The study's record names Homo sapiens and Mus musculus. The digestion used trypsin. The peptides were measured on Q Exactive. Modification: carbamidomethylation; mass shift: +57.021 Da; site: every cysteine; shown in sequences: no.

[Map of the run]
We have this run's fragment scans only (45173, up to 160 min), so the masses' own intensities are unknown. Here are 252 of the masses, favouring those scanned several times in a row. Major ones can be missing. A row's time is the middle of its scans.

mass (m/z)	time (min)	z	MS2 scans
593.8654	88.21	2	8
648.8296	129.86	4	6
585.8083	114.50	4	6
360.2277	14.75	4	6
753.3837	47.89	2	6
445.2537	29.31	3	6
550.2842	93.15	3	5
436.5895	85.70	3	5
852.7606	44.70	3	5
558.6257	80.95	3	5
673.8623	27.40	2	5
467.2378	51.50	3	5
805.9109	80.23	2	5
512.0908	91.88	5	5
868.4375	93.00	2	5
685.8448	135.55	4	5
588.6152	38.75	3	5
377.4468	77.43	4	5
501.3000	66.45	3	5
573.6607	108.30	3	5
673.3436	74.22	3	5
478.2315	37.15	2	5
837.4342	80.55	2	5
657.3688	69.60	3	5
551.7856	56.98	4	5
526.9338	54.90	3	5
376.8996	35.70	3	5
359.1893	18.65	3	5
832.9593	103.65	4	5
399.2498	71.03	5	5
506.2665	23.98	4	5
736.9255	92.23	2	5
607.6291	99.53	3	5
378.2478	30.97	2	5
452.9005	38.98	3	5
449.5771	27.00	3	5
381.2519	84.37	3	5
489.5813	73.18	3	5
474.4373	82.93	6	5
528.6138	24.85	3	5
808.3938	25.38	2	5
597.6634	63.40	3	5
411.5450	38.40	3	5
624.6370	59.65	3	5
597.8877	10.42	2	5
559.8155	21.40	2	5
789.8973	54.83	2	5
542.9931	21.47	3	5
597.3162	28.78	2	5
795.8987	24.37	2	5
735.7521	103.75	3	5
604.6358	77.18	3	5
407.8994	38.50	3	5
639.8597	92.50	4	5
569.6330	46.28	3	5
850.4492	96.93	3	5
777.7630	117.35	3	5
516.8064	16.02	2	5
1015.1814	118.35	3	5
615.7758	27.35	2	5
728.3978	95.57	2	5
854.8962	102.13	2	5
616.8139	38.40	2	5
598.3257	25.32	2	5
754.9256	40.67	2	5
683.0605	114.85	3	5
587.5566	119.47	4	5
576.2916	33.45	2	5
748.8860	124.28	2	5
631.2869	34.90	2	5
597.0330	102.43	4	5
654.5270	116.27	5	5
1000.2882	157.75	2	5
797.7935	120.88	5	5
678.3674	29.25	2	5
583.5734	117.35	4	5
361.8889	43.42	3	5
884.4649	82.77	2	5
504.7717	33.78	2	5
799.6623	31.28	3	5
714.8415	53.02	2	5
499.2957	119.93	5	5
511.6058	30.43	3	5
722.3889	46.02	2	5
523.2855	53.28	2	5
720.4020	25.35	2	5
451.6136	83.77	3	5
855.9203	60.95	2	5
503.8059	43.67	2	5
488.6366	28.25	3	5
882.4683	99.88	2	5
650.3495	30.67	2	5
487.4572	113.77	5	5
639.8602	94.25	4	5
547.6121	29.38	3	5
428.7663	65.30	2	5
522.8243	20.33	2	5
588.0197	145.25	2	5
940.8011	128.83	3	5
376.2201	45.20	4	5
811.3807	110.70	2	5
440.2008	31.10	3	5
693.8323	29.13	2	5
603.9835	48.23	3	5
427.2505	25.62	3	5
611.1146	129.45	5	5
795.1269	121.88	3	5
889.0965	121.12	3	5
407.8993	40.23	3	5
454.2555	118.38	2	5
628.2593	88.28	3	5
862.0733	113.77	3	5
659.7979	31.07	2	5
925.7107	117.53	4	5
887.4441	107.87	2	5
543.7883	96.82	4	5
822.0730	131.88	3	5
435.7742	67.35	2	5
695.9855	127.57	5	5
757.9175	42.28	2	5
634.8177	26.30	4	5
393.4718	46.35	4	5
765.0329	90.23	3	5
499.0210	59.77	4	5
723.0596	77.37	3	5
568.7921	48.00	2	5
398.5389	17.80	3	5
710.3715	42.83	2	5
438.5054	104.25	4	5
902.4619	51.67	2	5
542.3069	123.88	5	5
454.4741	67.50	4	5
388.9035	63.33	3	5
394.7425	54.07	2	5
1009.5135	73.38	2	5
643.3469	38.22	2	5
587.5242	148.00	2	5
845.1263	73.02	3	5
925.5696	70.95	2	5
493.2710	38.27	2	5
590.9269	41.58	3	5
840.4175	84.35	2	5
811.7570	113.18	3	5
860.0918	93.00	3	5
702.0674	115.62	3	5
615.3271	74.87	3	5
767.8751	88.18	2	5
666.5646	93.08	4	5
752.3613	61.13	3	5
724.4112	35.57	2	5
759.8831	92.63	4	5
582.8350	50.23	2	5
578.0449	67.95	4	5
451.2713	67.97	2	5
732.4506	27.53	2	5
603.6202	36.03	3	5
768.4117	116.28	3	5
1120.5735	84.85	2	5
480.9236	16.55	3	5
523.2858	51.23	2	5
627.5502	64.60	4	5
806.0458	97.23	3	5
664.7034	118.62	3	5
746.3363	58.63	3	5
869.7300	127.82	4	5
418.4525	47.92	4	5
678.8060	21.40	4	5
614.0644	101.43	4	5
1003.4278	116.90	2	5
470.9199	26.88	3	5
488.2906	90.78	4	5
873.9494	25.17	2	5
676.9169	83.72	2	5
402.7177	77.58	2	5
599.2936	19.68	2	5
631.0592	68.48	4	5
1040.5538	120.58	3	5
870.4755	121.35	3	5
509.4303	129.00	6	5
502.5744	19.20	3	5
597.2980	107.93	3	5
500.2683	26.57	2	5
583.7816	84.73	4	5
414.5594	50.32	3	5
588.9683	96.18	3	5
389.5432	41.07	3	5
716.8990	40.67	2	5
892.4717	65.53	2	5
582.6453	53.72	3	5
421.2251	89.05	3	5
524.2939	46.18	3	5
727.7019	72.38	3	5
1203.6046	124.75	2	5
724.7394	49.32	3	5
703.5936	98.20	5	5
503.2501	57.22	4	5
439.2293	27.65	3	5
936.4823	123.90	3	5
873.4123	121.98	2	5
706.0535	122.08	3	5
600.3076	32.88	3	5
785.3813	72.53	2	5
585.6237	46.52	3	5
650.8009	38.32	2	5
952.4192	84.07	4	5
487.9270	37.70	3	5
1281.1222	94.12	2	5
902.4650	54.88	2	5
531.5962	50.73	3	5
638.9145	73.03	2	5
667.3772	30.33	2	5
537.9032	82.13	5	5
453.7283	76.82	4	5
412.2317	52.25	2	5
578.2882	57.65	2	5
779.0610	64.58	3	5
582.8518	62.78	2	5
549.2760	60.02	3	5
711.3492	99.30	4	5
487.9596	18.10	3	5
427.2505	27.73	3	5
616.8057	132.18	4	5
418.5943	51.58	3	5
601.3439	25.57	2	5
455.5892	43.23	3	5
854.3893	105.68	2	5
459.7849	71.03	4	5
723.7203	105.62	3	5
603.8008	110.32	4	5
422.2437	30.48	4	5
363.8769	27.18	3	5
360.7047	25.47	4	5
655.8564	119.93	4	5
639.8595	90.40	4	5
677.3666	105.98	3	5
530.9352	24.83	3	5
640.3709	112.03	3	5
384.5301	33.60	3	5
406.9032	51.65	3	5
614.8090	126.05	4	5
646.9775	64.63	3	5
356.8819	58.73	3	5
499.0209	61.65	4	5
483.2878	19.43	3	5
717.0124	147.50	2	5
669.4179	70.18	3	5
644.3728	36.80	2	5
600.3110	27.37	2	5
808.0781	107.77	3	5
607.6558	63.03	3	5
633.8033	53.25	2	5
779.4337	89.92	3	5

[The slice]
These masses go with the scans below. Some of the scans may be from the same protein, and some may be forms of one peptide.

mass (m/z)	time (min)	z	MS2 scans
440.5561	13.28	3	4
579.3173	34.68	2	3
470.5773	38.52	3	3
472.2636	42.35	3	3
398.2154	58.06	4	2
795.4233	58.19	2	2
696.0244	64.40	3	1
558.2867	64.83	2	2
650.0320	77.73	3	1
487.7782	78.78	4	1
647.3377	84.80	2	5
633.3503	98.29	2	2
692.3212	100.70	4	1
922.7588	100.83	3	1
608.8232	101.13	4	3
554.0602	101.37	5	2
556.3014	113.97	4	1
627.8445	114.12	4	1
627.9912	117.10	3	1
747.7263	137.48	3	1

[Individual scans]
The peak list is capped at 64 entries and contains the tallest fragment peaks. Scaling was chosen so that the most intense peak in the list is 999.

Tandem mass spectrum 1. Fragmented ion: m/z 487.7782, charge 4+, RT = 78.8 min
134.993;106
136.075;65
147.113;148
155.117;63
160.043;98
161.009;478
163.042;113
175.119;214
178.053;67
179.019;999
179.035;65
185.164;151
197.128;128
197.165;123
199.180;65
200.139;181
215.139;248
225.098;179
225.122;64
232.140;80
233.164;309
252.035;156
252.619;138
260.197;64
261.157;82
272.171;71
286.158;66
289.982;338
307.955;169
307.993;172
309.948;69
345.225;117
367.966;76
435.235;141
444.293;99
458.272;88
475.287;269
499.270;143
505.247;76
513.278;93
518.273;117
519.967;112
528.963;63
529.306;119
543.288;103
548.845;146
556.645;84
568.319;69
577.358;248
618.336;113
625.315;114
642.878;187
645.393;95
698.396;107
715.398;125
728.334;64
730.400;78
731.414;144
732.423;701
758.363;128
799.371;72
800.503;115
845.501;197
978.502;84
Best candidate: HSPLTQMGPAKDKLVIGR - high, 90%
Fragment matches:
175.119 y1
225.098 b2
232.140 y2
345.225 y3
435.235 b4
444.293 y4
518.273 b5-H2O
548.845 y10 2+
577.358 y11 2+
642.878 y12 2+
698.396 y13-NH3 2+
800.503 y7

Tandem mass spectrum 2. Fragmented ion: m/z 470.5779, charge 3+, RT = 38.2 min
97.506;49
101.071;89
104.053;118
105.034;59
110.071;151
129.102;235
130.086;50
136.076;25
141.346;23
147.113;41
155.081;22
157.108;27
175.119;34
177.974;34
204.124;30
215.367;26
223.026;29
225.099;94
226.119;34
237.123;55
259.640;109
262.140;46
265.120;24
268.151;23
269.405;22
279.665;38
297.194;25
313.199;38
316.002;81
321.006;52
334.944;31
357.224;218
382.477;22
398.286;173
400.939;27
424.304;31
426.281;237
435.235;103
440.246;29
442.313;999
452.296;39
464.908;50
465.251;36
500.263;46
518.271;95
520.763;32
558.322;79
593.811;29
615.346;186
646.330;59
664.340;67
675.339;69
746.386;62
Relative to scan 1, this peptide measures about 538.37 Da lighter. The peaks in common include scan 1's b2 and b4. Shifted by that mass, divided by the ion's charge: scan 1's y10 2+ to 279.665 (y5 2+ here).
Best candidate: HSPLTQMGPAKDK - very high, 99%
Fragment matches:
101.071 immonium Q
104.053 immonium M
110.071 immonium H
129.102 y1-H2O
130.086 y1-NH3
147.113 y1
225.099 b2
226.119 int GPA
259.640 b5-H2O 2+
262.140 y2
279.665 y5 2+
297.194 int PAK
435.235 b4
464.908 parent-NH3 3+
518.271 b5-H2O
558.322 y5
615.346 y6
646.330 b6-H2O
664.340 b6
746.386 y7

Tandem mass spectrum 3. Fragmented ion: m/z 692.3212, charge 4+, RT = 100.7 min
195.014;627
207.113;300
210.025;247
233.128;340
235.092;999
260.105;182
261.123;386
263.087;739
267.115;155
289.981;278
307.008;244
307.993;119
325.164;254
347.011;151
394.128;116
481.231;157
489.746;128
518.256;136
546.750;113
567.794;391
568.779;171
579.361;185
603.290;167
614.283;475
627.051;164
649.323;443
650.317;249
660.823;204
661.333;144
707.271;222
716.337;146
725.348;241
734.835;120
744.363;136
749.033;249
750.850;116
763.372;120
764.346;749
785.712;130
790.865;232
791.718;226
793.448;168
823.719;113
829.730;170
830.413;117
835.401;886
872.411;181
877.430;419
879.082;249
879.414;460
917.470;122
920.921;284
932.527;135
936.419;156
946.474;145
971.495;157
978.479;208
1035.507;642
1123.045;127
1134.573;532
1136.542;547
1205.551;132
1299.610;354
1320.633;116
Best candidate: MMMQSGRKGTDIMYTGTLDCWRK - very high, 99%
Fragment matches:
235.092 a2
260.105 int MQ
263.087 b2
325.164 y4 2+
394.128 b3
481.231 y7-NH3 2+
489.746 y7 2+
518.256 y8 2+
568.779 y9 2+
649.323 y4
650.317 y10 2+
749.033 y19 3+
763.372 y12-H2O 2+
764.346 y5
791.718 y20 3+
835.401 y21 3+
877.430 y6
879.082 y22 3+
879.414 y22 3+ isotope
936.419 b17-H2O 2+
978.479 y7
1035.507 y8
1123.045 y19 2+
1136.542 y9
1299.610 y10

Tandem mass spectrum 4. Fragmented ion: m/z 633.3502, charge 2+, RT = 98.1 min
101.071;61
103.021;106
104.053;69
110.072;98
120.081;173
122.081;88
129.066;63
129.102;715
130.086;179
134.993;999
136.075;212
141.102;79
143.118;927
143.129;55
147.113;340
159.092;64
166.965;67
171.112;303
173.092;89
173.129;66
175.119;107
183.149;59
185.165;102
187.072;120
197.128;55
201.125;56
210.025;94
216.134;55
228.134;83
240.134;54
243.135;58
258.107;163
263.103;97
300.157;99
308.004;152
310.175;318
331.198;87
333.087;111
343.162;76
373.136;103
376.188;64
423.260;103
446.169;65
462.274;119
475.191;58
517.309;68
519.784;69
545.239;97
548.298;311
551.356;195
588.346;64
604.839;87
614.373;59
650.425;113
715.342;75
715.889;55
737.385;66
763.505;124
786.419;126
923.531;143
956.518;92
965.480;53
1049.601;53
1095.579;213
Best candidate: GLGDCLVKIYK - very high, 99%
Fragment matches:
129.102 y1-H2O
130.086 y1-NH3
136.075 immonium Y
143.118 a2
147.113 y1
171.112 b2
228.134 b3
310.175 y2
333.087 int GDC
343.162 b4
423.260 y3
446.169 int LGDC
462.274 y7 2+
519.784 y8 2+
548.298 y9 2+
551.356 y4
604.839 y10 2+
650.425 y5
715.342 b7
763.505 y6
923.531 y7
956.518 b9
1095.579 y9

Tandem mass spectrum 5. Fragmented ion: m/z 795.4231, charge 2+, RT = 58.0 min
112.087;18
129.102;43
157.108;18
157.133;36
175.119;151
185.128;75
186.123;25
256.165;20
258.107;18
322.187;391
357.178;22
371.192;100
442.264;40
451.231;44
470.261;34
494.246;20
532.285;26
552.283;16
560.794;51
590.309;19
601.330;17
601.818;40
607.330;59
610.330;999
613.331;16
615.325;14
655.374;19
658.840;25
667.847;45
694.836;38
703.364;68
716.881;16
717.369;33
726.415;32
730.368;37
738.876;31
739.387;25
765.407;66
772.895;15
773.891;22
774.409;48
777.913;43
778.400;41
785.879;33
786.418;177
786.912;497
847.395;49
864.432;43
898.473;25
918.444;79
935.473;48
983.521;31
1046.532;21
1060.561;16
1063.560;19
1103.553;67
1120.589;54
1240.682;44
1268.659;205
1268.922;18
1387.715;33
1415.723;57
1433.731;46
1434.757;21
Best candidate: LAADVGKAGAEREFR - very high, 99%
Fragment matches:
112.087 immonium R-NH3
157.108 y1-H2O
157.133 a2
175.119 y1
185.128 b2
186.123 int GK
256.165 b3
258.107 int AAD
322.187 y2
357.178 int AADV
371.192 b4
442.264 a5
451.231 y3
470.261 b5
532.285 y9 2+
552.283 y10-NH3 2+
560.794 y10 2+
590.309 y4-NH3
601.330 y11-H2O 2+
601.818 y11-NH3 2+
607.330 y4
610.330 y11 2+
655.374 b7
658.840 y12-H2O 2+
667.847 y12 2+
703.364 y13 2+
726.415 b8
730.368 y14-NH3 2+
738.876 y14 2+
786.418 parent-H2O 2+
786.912 parent-NH3 2+
847.395 y7-NH3
864.432 y7
918.444 y8-NH3
935.473 y8
983.521 b11
1046.532 y9-NH3
1063.560 y9
1103.553 y10-NH3
1120.589 y10
1268.659 b13
1387.715 y13-H2O
1415.723 b14

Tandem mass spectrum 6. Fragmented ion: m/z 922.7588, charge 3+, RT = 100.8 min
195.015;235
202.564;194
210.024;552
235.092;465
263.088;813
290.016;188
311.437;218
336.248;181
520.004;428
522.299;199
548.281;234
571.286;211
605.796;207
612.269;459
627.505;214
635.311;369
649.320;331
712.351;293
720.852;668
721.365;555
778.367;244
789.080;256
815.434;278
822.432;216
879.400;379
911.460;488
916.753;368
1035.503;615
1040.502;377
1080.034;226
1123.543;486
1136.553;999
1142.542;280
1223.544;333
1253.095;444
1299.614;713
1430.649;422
The same neutral mass as scan 3, at another charge and at about the same time. Shared peaks include scan 3's b2, y4, y8, y9 and y10.
Best candidate: MMMQSGRKGTDIMYTGTLDCWRK - high, 90%
Fragment matches:
235.092 a2
263.088 b2
612.269 b11 2+
649.320 y4
916.753 parent-H2O 3+
1035.503 y8
1136.553 y9
1223.544 b11
1299.614 y10
1430.649 y11

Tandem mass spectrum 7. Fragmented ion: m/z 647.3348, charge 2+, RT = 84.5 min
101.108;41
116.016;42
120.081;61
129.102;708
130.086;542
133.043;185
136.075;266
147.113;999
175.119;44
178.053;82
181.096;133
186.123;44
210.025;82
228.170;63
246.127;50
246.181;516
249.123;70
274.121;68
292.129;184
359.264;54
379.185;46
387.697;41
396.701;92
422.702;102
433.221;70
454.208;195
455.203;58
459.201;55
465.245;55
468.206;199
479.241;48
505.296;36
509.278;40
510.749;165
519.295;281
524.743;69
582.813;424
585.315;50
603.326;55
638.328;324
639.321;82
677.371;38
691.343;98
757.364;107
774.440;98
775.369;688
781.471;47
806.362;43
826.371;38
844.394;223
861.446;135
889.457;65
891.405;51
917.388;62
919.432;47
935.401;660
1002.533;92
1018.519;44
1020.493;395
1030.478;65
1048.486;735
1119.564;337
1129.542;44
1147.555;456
Best candidate: EFRGLGDCLVK - very high, 99%
Fragment matches:
101.108 immonium K
120.081 immonium F
129.102 y1-H2O
130.086 y1-NH3
133.043 immonium C(cam)
147.113 y1
228.170 y2-H2O
246.127 int CL-CO
246.181 y2
249.123 a2
274.121 int CL
359.264 y3
379.185 b7-H2O 2+
433.221 b3
459.201 b8-H2O 2+
468.206 b8 2+
509.278 y9 2+
519.295 y4
524.743 b9 2+
582.813 y10 2+
585.315 b5-H2O
603.326 b5
638.328 parent-H2O 2+
691.343 y6
757.364 b7-H2O
775.369 b7
861.446 y8
917.388 b8-H2O
935.401 b8
1020.493 a9
1030.478 b9-H2O
1048.486 b9
1119.564 a10
1129.542 b10-H2O
1147.555 b10

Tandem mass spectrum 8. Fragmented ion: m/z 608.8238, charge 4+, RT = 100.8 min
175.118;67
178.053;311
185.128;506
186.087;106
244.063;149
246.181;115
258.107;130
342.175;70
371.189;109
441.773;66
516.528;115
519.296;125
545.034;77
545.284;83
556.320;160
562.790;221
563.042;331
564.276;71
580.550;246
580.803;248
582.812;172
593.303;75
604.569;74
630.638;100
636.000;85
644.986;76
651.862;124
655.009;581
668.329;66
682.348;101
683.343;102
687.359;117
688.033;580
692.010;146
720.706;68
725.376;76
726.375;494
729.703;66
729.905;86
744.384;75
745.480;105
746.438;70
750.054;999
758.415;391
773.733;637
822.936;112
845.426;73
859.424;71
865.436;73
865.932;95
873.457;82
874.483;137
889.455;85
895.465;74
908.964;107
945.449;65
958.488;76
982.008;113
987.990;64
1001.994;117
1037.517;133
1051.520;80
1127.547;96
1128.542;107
Against scan 5, this peptide measures about 842.43 Da heavier. The peaks in common include scan 5's b2 and b4. Moved by the same mass, divided by the ion's charge: that scan's y10 2+ to 982.008 (y18 2+ here).
Best candidate: LAADVGKAGAEREFRGLGDCLVK - very high, 99%
Fragment matches:
185.128 b2
246.181 y2
258.107 int AAD
371.189 b4
519.296 y4
545.034 y20 4+
545.284 y20 4+ isotope
562.790 y21 4+
563.042 y21 4+ isotope
580.550 y22 4+
580.803 y22 4+ isotope
582.812 y10 2+
593.303 y16 3+
604.569 parent-NH3 4+
636.000 y17 3+
655.009 y18 3+
688.033 y19 3+
692.010 b20 3+
726.375 y20 3+
729.703 b21 3+
750.054 y21 3+
773.733 y22 3+
845.426 y15-NH3 2+
889.455 y16 2+
982.008 y18 2+
1037.517 b20 2+

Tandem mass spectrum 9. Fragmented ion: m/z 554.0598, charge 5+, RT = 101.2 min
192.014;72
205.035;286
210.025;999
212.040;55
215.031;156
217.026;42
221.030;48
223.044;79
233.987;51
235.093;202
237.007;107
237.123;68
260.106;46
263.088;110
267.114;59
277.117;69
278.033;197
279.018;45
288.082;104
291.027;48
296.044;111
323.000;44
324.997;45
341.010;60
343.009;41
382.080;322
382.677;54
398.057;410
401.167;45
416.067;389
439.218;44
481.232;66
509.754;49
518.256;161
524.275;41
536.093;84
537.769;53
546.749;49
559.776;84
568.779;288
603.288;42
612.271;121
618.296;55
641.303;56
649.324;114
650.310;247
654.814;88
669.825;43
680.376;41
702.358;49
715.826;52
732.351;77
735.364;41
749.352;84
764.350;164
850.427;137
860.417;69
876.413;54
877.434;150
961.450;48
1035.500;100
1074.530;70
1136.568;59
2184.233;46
The same neutral mass as scan 3, at another charge and at about the same time. The peaks in common include that scan's b2, y4, y5, y6, y8, y8 2+, y9 2+ and y10 2+.
Best candidate: MMMQSGRKGTDIMYTGTLDCWRK - high, 90%
Fragment matches:
235.093 a2
263.088 b2
382.677 y5 2+
439.218 y6 2+
481.232 y7-NH3 2+
518.256 y8 2+
559.776 y9-H2O 2+
568.779 y9 2+
612.271 b11 2+
641.303 y10-H2O 2+
649.324 y4
650.310 y10 2+
715.826 y11 2+
764.350 y5
860.417 y6-NH3
877.434 y6
961.450 y7-NH3
1035.500 y8

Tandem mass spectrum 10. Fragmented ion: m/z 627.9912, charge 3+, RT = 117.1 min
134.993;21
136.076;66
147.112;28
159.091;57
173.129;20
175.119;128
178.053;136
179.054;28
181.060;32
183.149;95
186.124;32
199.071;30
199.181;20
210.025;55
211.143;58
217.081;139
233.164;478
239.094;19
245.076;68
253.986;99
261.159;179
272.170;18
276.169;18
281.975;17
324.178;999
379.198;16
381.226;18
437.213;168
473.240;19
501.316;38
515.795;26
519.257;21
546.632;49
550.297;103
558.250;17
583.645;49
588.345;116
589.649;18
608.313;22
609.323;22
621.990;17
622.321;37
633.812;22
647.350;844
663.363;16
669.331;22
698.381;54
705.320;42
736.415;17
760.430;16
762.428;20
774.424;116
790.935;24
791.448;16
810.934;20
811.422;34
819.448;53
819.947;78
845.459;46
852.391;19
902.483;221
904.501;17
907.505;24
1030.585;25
Best candidate: DEGGKAFFKGAWSNVLR - very high, 99%
Fragment matches:
159.091 immonium W
175.119 y1
217.081 a2
245.076 b2
379.198 y6-NH3 2+
501.316 y4
515.795 y9 2+
519.257 b10 2+
546.632 y15 3+
558.250 b6
588.345 y5
589.649 y16 3+
621.990 parent-H2O 3+
622.321 parent-NH3 3+
698.381 y12 2+
705.320 b7
762.428 y13 2+
774.424 y6
790.935 y14 2+
810.934 y15-NH3 2+
819.448 y15 2+
819.947 y15 2+ isotope
845.459 y7
852.391 b8
902.483 y8
1030.585 y9

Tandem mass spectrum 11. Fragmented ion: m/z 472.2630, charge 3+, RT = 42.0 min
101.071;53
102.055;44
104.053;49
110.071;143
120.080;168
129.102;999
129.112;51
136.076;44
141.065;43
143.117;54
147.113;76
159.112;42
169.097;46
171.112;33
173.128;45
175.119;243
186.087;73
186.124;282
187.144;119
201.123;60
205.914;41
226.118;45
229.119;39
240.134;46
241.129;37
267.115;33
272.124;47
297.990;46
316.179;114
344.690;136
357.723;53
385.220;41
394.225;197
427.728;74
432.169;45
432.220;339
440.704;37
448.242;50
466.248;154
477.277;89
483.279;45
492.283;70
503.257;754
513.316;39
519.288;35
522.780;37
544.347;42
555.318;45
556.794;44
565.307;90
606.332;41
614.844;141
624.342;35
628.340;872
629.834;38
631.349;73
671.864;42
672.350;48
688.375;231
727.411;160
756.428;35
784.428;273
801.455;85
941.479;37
Best candidate: TRLAADVGKAGAER - very high, 99%
Fragment matches:
102.055 immonium E
175.119 y1
186.124 b3 2+
241.129 b2-NH3
272.124 int DVG
316.179 y6 2+
344.690 y7 2+
385.220 y8-H2O 2+
394.225 y8 2+
432.220 y4
483.279 b10-H2O 2+
492.283 b10 2+
503.257 y5
513.316 b5
522.780 y11 2+
628.340 b6
631.349 y6
688.375 y7
727.411 b7
784.428 b8

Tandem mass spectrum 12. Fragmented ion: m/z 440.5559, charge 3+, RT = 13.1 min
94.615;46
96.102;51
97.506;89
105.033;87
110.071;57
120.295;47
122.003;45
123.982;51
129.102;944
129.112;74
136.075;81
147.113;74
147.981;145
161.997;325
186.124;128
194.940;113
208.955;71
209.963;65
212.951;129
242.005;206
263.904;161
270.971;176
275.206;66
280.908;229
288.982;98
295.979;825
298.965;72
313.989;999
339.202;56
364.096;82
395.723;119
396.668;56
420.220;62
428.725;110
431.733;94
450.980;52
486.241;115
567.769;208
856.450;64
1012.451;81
Best candidate: GKYDCGHVQKK - high, 90%
Fragment matches:
110.071 immonium H
129.102 y1-H2O
136.075 immonium Y
147.113 y1
186.124 b2
275.206 y2
420.220 y7-NH3 2+
428.725 y7 2+
486.241 y8 2+
567.769 y9 2+
856.450 y7

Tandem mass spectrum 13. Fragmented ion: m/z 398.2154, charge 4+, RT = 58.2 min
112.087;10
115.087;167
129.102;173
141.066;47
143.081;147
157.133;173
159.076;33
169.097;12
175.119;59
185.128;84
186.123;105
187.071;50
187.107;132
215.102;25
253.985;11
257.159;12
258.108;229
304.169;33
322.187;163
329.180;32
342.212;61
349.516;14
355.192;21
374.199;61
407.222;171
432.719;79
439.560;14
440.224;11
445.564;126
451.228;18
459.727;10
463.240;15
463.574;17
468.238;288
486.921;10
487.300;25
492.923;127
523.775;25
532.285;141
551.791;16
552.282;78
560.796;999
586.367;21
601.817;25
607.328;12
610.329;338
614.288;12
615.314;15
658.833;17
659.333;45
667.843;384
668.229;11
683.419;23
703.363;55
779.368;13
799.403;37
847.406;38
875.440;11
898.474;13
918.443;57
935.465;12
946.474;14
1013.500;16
The same neutral mass as scan 5, at another charge and at about the same time. Shared peaks include scan 5's y3, y4, y8, y9 2+, y10 2+, y11 2+, y12 2+ and y13 2+.
Best candidate: LAADVGKAGAEREFR - very high, 99%
Fragment matches:
112.087 immonium R-NH3
115.087 int AA-CO
143.081 int AA
157.133 a2
159.076 int AD-CO
175.119 y1
185.128 b2
186.123 int GK
187.071 int AD
187.107 int DV-CO
215.102 int DV
257.159 int GKA
258.108 int AAD
304.169 y4 2+
322.187 y2
355.192 y9 3+
374.199 y10 3+
407.222 y11 3+
432.719 y7 2+
445.564 y12 3+
451.228 y3
459.727 y8-NH3 2+
468.238 y8 2+
492.923 y14 3+
523.775 y9-NH3 2+
532.285 y9 2+
551.791 y10-H2O 2+
552.282 y10-NH3 2+
560.796 y10 2+
601.817 y11-NH3 2+
607.328 y4
610.329 y11 2+
658.833 y12-H2O 2+
659.333 y12-NH3 2+
667.843 y12 2+
703.363 y13 2+
847.406 y7-NH3
918.443 y8-NH3
935.465 y8

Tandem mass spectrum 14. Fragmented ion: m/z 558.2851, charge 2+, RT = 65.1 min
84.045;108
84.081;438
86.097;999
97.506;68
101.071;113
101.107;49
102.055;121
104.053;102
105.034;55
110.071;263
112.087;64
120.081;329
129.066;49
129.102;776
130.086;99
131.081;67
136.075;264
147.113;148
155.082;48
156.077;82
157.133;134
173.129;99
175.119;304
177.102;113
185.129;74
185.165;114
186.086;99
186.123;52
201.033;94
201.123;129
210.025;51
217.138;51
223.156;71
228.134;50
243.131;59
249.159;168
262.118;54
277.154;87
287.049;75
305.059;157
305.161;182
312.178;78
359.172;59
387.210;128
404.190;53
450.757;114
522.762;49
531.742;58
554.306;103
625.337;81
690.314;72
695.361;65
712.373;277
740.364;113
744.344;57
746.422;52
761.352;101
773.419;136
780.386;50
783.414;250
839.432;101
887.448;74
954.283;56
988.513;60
Best candidate: AGGFASALERH - very high, 99%
Fragment matches:
84.045 immonium E-H2O
86.097 immonium L/I
101.071 a2
102.055 immonium E
110.071 immonium H
112.087 immonium R-NH3
120.081 immonium F
129.066 b2
156.077 y1
186.086 b3
262.118 int GGF
312.178 y2
404.190 b5
522.762 y10 2+
554.306 y4
625.337 y5
695.361 y6-NH3
712.373 y6
783.414 y7

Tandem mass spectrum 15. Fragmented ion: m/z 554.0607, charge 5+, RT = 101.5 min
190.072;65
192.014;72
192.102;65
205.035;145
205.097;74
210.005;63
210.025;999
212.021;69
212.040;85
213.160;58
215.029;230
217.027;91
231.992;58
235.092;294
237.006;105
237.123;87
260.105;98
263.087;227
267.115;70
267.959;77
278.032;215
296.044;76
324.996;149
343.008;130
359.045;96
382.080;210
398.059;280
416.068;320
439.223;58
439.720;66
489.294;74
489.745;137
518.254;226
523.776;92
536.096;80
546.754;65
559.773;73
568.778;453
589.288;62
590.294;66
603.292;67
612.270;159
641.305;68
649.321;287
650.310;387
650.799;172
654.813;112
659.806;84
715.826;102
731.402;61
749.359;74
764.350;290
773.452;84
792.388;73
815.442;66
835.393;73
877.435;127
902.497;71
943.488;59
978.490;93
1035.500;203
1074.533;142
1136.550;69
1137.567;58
Same precursor as scan 9 and at about the same time. Shared peaks include that scan's y5, y6, y6 2+, y8, y8 2+, y9 2+, y10 2+ and y11 2+.
Best candidate: MMMQSGRKGTDIMYTGTLDCWRK - very high, 99%
Fragment matches:
235.092 a2
263.087 b2
439.223 y6 2+
489.294 y3
489.745 y7 2+
518.254 y8 2+
559.773 y9-H2O 2+
568.778 y9 2+
612.270 b11 2+
641.305 y10-H2O 2+
649.321 y4
650.310 y10 2+
659.806 b12-H2O 2+
715.826 y11 2+
764.350 y5
835.393 y21 3+
877.435 y6
978.490 y7
1035.500 y8
1136.550 y9

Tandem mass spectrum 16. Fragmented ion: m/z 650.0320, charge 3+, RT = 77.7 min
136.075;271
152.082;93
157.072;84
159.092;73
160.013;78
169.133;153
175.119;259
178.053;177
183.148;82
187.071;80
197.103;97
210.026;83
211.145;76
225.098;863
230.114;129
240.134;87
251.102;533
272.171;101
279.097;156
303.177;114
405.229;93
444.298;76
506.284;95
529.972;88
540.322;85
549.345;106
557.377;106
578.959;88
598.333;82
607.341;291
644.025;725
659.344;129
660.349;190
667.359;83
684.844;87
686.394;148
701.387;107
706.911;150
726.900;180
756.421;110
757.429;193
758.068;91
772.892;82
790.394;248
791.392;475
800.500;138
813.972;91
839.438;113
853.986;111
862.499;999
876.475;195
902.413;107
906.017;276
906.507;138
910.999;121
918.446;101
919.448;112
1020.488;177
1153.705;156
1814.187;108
Same neutral mass as scan 1, at another charge. Recurring here: scan 1's b2, y1, y4 and y7.
Best candidate: HSPLTQMGPAKDKLVIGR - very high, 99%
Fragment matches:
175.119 y1
183.148 int PL-CO
197.103 a2
211.145 int PL
225.098 b2
230.114 int TQ
444.298 y4
557.377 y5
644.025 parent-H2O 3+
706.911 y13 2+
757.429 y14 2+
800.500 y7
813.972 y15 2+
853.986 y16-NH3 2+
862.499 y16 2+
906.017 y17 2+
1020.488 b10
1153.705 y11

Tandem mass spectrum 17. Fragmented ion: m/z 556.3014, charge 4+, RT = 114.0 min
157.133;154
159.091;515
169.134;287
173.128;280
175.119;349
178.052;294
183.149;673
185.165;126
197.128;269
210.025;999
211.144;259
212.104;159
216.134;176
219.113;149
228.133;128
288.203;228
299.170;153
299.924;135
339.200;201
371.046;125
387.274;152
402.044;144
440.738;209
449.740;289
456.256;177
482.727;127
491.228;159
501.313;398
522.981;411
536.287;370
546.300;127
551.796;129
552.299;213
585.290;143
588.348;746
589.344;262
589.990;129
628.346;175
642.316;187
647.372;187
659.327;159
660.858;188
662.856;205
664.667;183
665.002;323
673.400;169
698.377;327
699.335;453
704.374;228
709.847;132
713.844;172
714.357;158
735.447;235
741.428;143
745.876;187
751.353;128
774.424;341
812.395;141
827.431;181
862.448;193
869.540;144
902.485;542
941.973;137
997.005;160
Against scan 10, this peptide measures about 340.22 Da heavier. Recurring here: scan 10's y1, y4, y5, y6, y8 and y12 2+. Moved by the same mass: that scan's b2 to 585.290 (b5 here).
Best candidate: IARDEGGKAFFKGAWSNVLR - very high, 99%
Fragment matches:
157.133 a2
159.091 immonium W
175.119 y1
288.203 y2
387.274 y3
440.738 b9-H2O 2+
449.740 b9 2+
456.256 b4
501.313 y4
551.796 parent-H2O 4+
585.290 b5
588.348 y5
642.316 b6
660.858 b12 2+
662.856 y11 2+
698.377 y12 2+
699.335 b7
774.424 y6
827.431 b8
902.485 y8

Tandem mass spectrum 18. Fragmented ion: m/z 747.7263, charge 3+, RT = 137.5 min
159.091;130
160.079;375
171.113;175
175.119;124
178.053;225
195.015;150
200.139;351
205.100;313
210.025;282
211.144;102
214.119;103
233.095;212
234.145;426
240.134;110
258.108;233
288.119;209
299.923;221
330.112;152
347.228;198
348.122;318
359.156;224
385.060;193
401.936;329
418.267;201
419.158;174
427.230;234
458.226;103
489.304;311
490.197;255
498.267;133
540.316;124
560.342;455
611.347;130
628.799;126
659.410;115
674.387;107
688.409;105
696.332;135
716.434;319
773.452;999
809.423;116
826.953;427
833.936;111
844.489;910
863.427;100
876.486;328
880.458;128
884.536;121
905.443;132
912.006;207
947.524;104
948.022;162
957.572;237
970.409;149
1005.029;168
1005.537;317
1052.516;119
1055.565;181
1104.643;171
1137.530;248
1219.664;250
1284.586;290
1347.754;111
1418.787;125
Best candidate: MTDAAVSFAKDFLAGGVAAAISK - very high, 99%
Fragment matches:
171.113 int AV
200.139 int AK
205.100 a2
214.119 int GGV
233.095 b2
234.145 y2
258.108 int DAA
288.119 int TDA
330.112 b3-H2O
347.228 y3
348.122 b3
359.156 int TDAA
418.267 y4
419.158 b4
489.304 y5
490.197 b5
560.342 y6
659.410 y7
674.387 y14 2+
716.434 y8
773.452 y9
826.953 y17 2+
844.489 y10
876.486 y18 2+
912.006 y19 2+
947.524 y20 2+
948.022 y20 2+ isotope
957.572 y11
1005.029 y21 2+
1005.537 y21 2+ isotope
1055.565 y22 2+
1104.643 y12
1137.530 b11
1219.664 y13
1284.586 b12
1347.754 y14
1418.787 y15

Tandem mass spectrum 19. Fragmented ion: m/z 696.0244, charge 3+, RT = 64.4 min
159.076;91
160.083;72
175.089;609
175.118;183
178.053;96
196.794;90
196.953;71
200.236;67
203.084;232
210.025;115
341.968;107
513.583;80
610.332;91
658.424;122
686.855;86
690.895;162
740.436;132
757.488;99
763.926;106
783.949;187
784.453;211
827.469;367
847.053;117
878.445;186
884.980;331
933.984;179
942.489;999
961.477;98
Best candidate: AMDDSSVTEHQKVELLRK - high, 90%
Fragment matches:
175.089 a2
203.084 b2
658.424 y5
690.895 y11 2+
740.436 y12 2+
757.488 y6
783.949 y13 2+
784.453 y13 2+ isotope
827.469 y14 2+
884.980 y15 2+
933.984 y16-NH3 2+
942.489 y16 2+
961.477 b17-H2O 2+

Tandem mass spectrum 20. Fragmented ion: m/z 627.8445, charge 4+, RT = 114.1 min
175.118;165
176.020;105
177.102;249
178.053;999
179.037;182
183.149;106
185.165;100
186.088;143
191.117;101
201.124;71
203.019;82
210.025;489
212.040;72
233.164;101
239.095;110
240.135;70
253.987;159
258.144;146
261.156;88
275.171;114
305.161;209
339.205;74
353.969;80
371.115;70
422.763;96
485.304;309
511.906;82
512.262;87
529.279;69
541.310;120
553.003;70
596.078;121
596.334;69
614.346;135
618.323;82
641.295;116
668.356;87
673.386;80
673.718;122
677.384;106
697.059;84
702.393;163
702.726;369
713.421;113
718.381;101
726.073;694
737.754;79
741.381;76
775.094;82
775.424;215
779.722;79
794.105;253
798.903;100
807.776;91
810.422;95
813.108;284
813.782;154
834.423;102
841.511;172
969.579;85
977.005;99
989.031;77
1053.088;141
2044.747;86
Best candidate: AGGFASALERHSELLQKVEPLQK - very high, 99%
Fragment matches:
186.088 b3
258.144 y2-NH3
275.171 y2
485.304 y4
596.334 y5-H2O
614.346 y5
673.386 y17 3+
673.718 y17 3+ isotope
702.393 y18 3+
702.726 y18 3+ isotope
713.421 y6
726.073 y19 3+
775.094 y20 3+
775.424 y20 3+ isotope
794.105 y21 3+
813.108 y22 3+
834.423 b16 2+
841.511 y7
969.579 y8
1053.088 y18 2+

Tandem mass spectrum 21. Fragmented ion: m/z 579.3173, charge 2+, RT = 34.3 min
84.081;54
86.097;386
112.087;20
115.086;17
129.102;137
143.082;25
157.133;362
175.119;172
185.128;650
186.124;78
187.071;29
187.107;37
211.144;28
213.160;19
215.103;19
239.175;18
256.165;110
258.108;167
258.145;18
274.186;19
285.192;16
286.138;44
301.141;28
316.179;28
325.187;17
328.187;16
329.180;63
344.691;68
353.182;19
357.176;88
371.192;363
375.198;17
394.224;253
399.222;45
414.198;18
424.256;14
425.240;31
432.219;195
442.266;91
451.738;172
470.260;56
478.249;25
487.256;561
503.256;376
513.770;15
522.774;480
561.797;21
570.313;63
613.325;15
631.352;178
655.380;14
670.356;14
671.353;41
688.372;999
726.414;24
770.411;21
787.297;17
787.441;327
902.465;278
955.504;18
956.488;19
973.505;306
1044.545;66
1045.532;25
Against scan 11, the neutral mass is about 257.15 Da lighter. Recurring here: that scan's y4, y5, y6, y6 2+, y7, y7 2+, y8 2+ and y11 2+. Shifted by that mass: scan 11's b5 to 256.165 (b3 here), b6 to 371.192 (b4 here), b7 to 470.260 (b5 here).
Best candidate: LAADVGKAGAER - very high, 99%
Fragment matches:
84.081 immonium K-NH3
86.097 immonium L/I
112.087 immonium R-NH3
115.086 int AA-CO
143.082 int AA
157.133 a2
175.119 y1
185.128 b2
186.124 int GK
187.071 int AD
187.107 int DV-CO
215.103 int DV
256.165 b3
258.108 int AAD
285.192 int VGK
286.138 int ADV
316.179 y6 2+
344.691 y7 2+
353.182 b4-H2O
357.176 int AADV
371.192 b4
375.198 y3
394.224 y8 2+
432.219 y4
442.266 a5
451.738 y9 2+
470.260 b5
478.249 y10-H2O 2+
487.256 y10 2+
503.256 y5
513.770 y11-H2O 2+
522.774 y11 2+
570.313 parent-H2O 2+
631.352 y6
655.380 b7
670.356 y7-H2O
671.353 y7-NH3
688.372 y7
726.414 b8
770.411 y8-NH3
787.441 y8
902.465 y9
973.505 y10
1044.545 y11

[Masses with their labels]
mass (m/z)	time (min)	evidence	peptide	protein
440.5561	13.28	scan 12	GKYDCGHVQKK	MRPS12
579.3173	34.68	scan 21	LAADVGKAGAER	SLC25A5
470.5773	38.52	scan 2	HSPLTQMGPAKDK	MRPS28
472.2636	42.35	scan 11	TRLAADVGKAGAER	SLC25A5
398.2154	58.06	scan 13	LAADVGKAGAEREFR	SLC25A5
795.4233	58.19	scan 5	LAADVGKAGAEREFR	SLC25A5
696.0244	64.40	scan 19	AMDDSSVTEHQKVELLRK	CRAT
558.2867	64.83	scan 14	AGGFASALERH	MRPS28
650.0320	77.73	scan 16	HSPLTQMGPAKDKLVIGR	MRPS28
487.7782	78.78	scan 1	HSPLTQMGPAKDKLVIGR	MRPS28
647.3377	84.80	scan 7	EFRGLGDCLVK	SLC25A5 (or a close relative)
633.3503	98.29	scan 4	GLGDCLVKIYK	SLC25A5
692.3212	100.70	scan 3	MMMQSGRKGTDIMYTGTLDCWRK	SLC25A5
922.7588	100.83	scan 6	MMMQSGRKGTDIMYTGTLDCWRK	SLC25A5
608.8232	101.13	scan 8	LAADVGKAGAEREFRGLGDCLVK	SLC25A5
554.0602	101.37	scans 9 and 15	MMMQSGRKGTDIMYTGTLDCWRK	SLC25A5
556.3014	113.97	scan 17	IARDEGGKAFFKGAWSNVLR	SLC25A5
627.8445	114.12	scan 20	AGGFASALERHSELLQKVEPLQK	MRPS28
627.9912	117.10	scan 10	DEGGKAFFKGAWSNVLR	SLC25A5 (or a close relative)
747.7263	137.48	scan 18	MTDAAVSFAKDFLAGGVAAAISK	SLC25A5

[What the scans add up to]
- Scans 1, 2, 14, 16 and 20: 4 peptides of Small ribosomal subunit protein bS1m (MRPS28, Q9Y2Q9). These scans cover residues 49-71 and 86-103 of its 187 residues.
- Scans 3, 4, 5, 6, 7, 8, 9, 10, 11, 13, 15, 17, 18 and 21: 10 peptides of ADP/ATP translocase 2 (SLC25A5, P05141). These scans cover residues 1-23, 139-166 and 238-280 of its 298 residues. 2 of the peptides could also come from a close relative.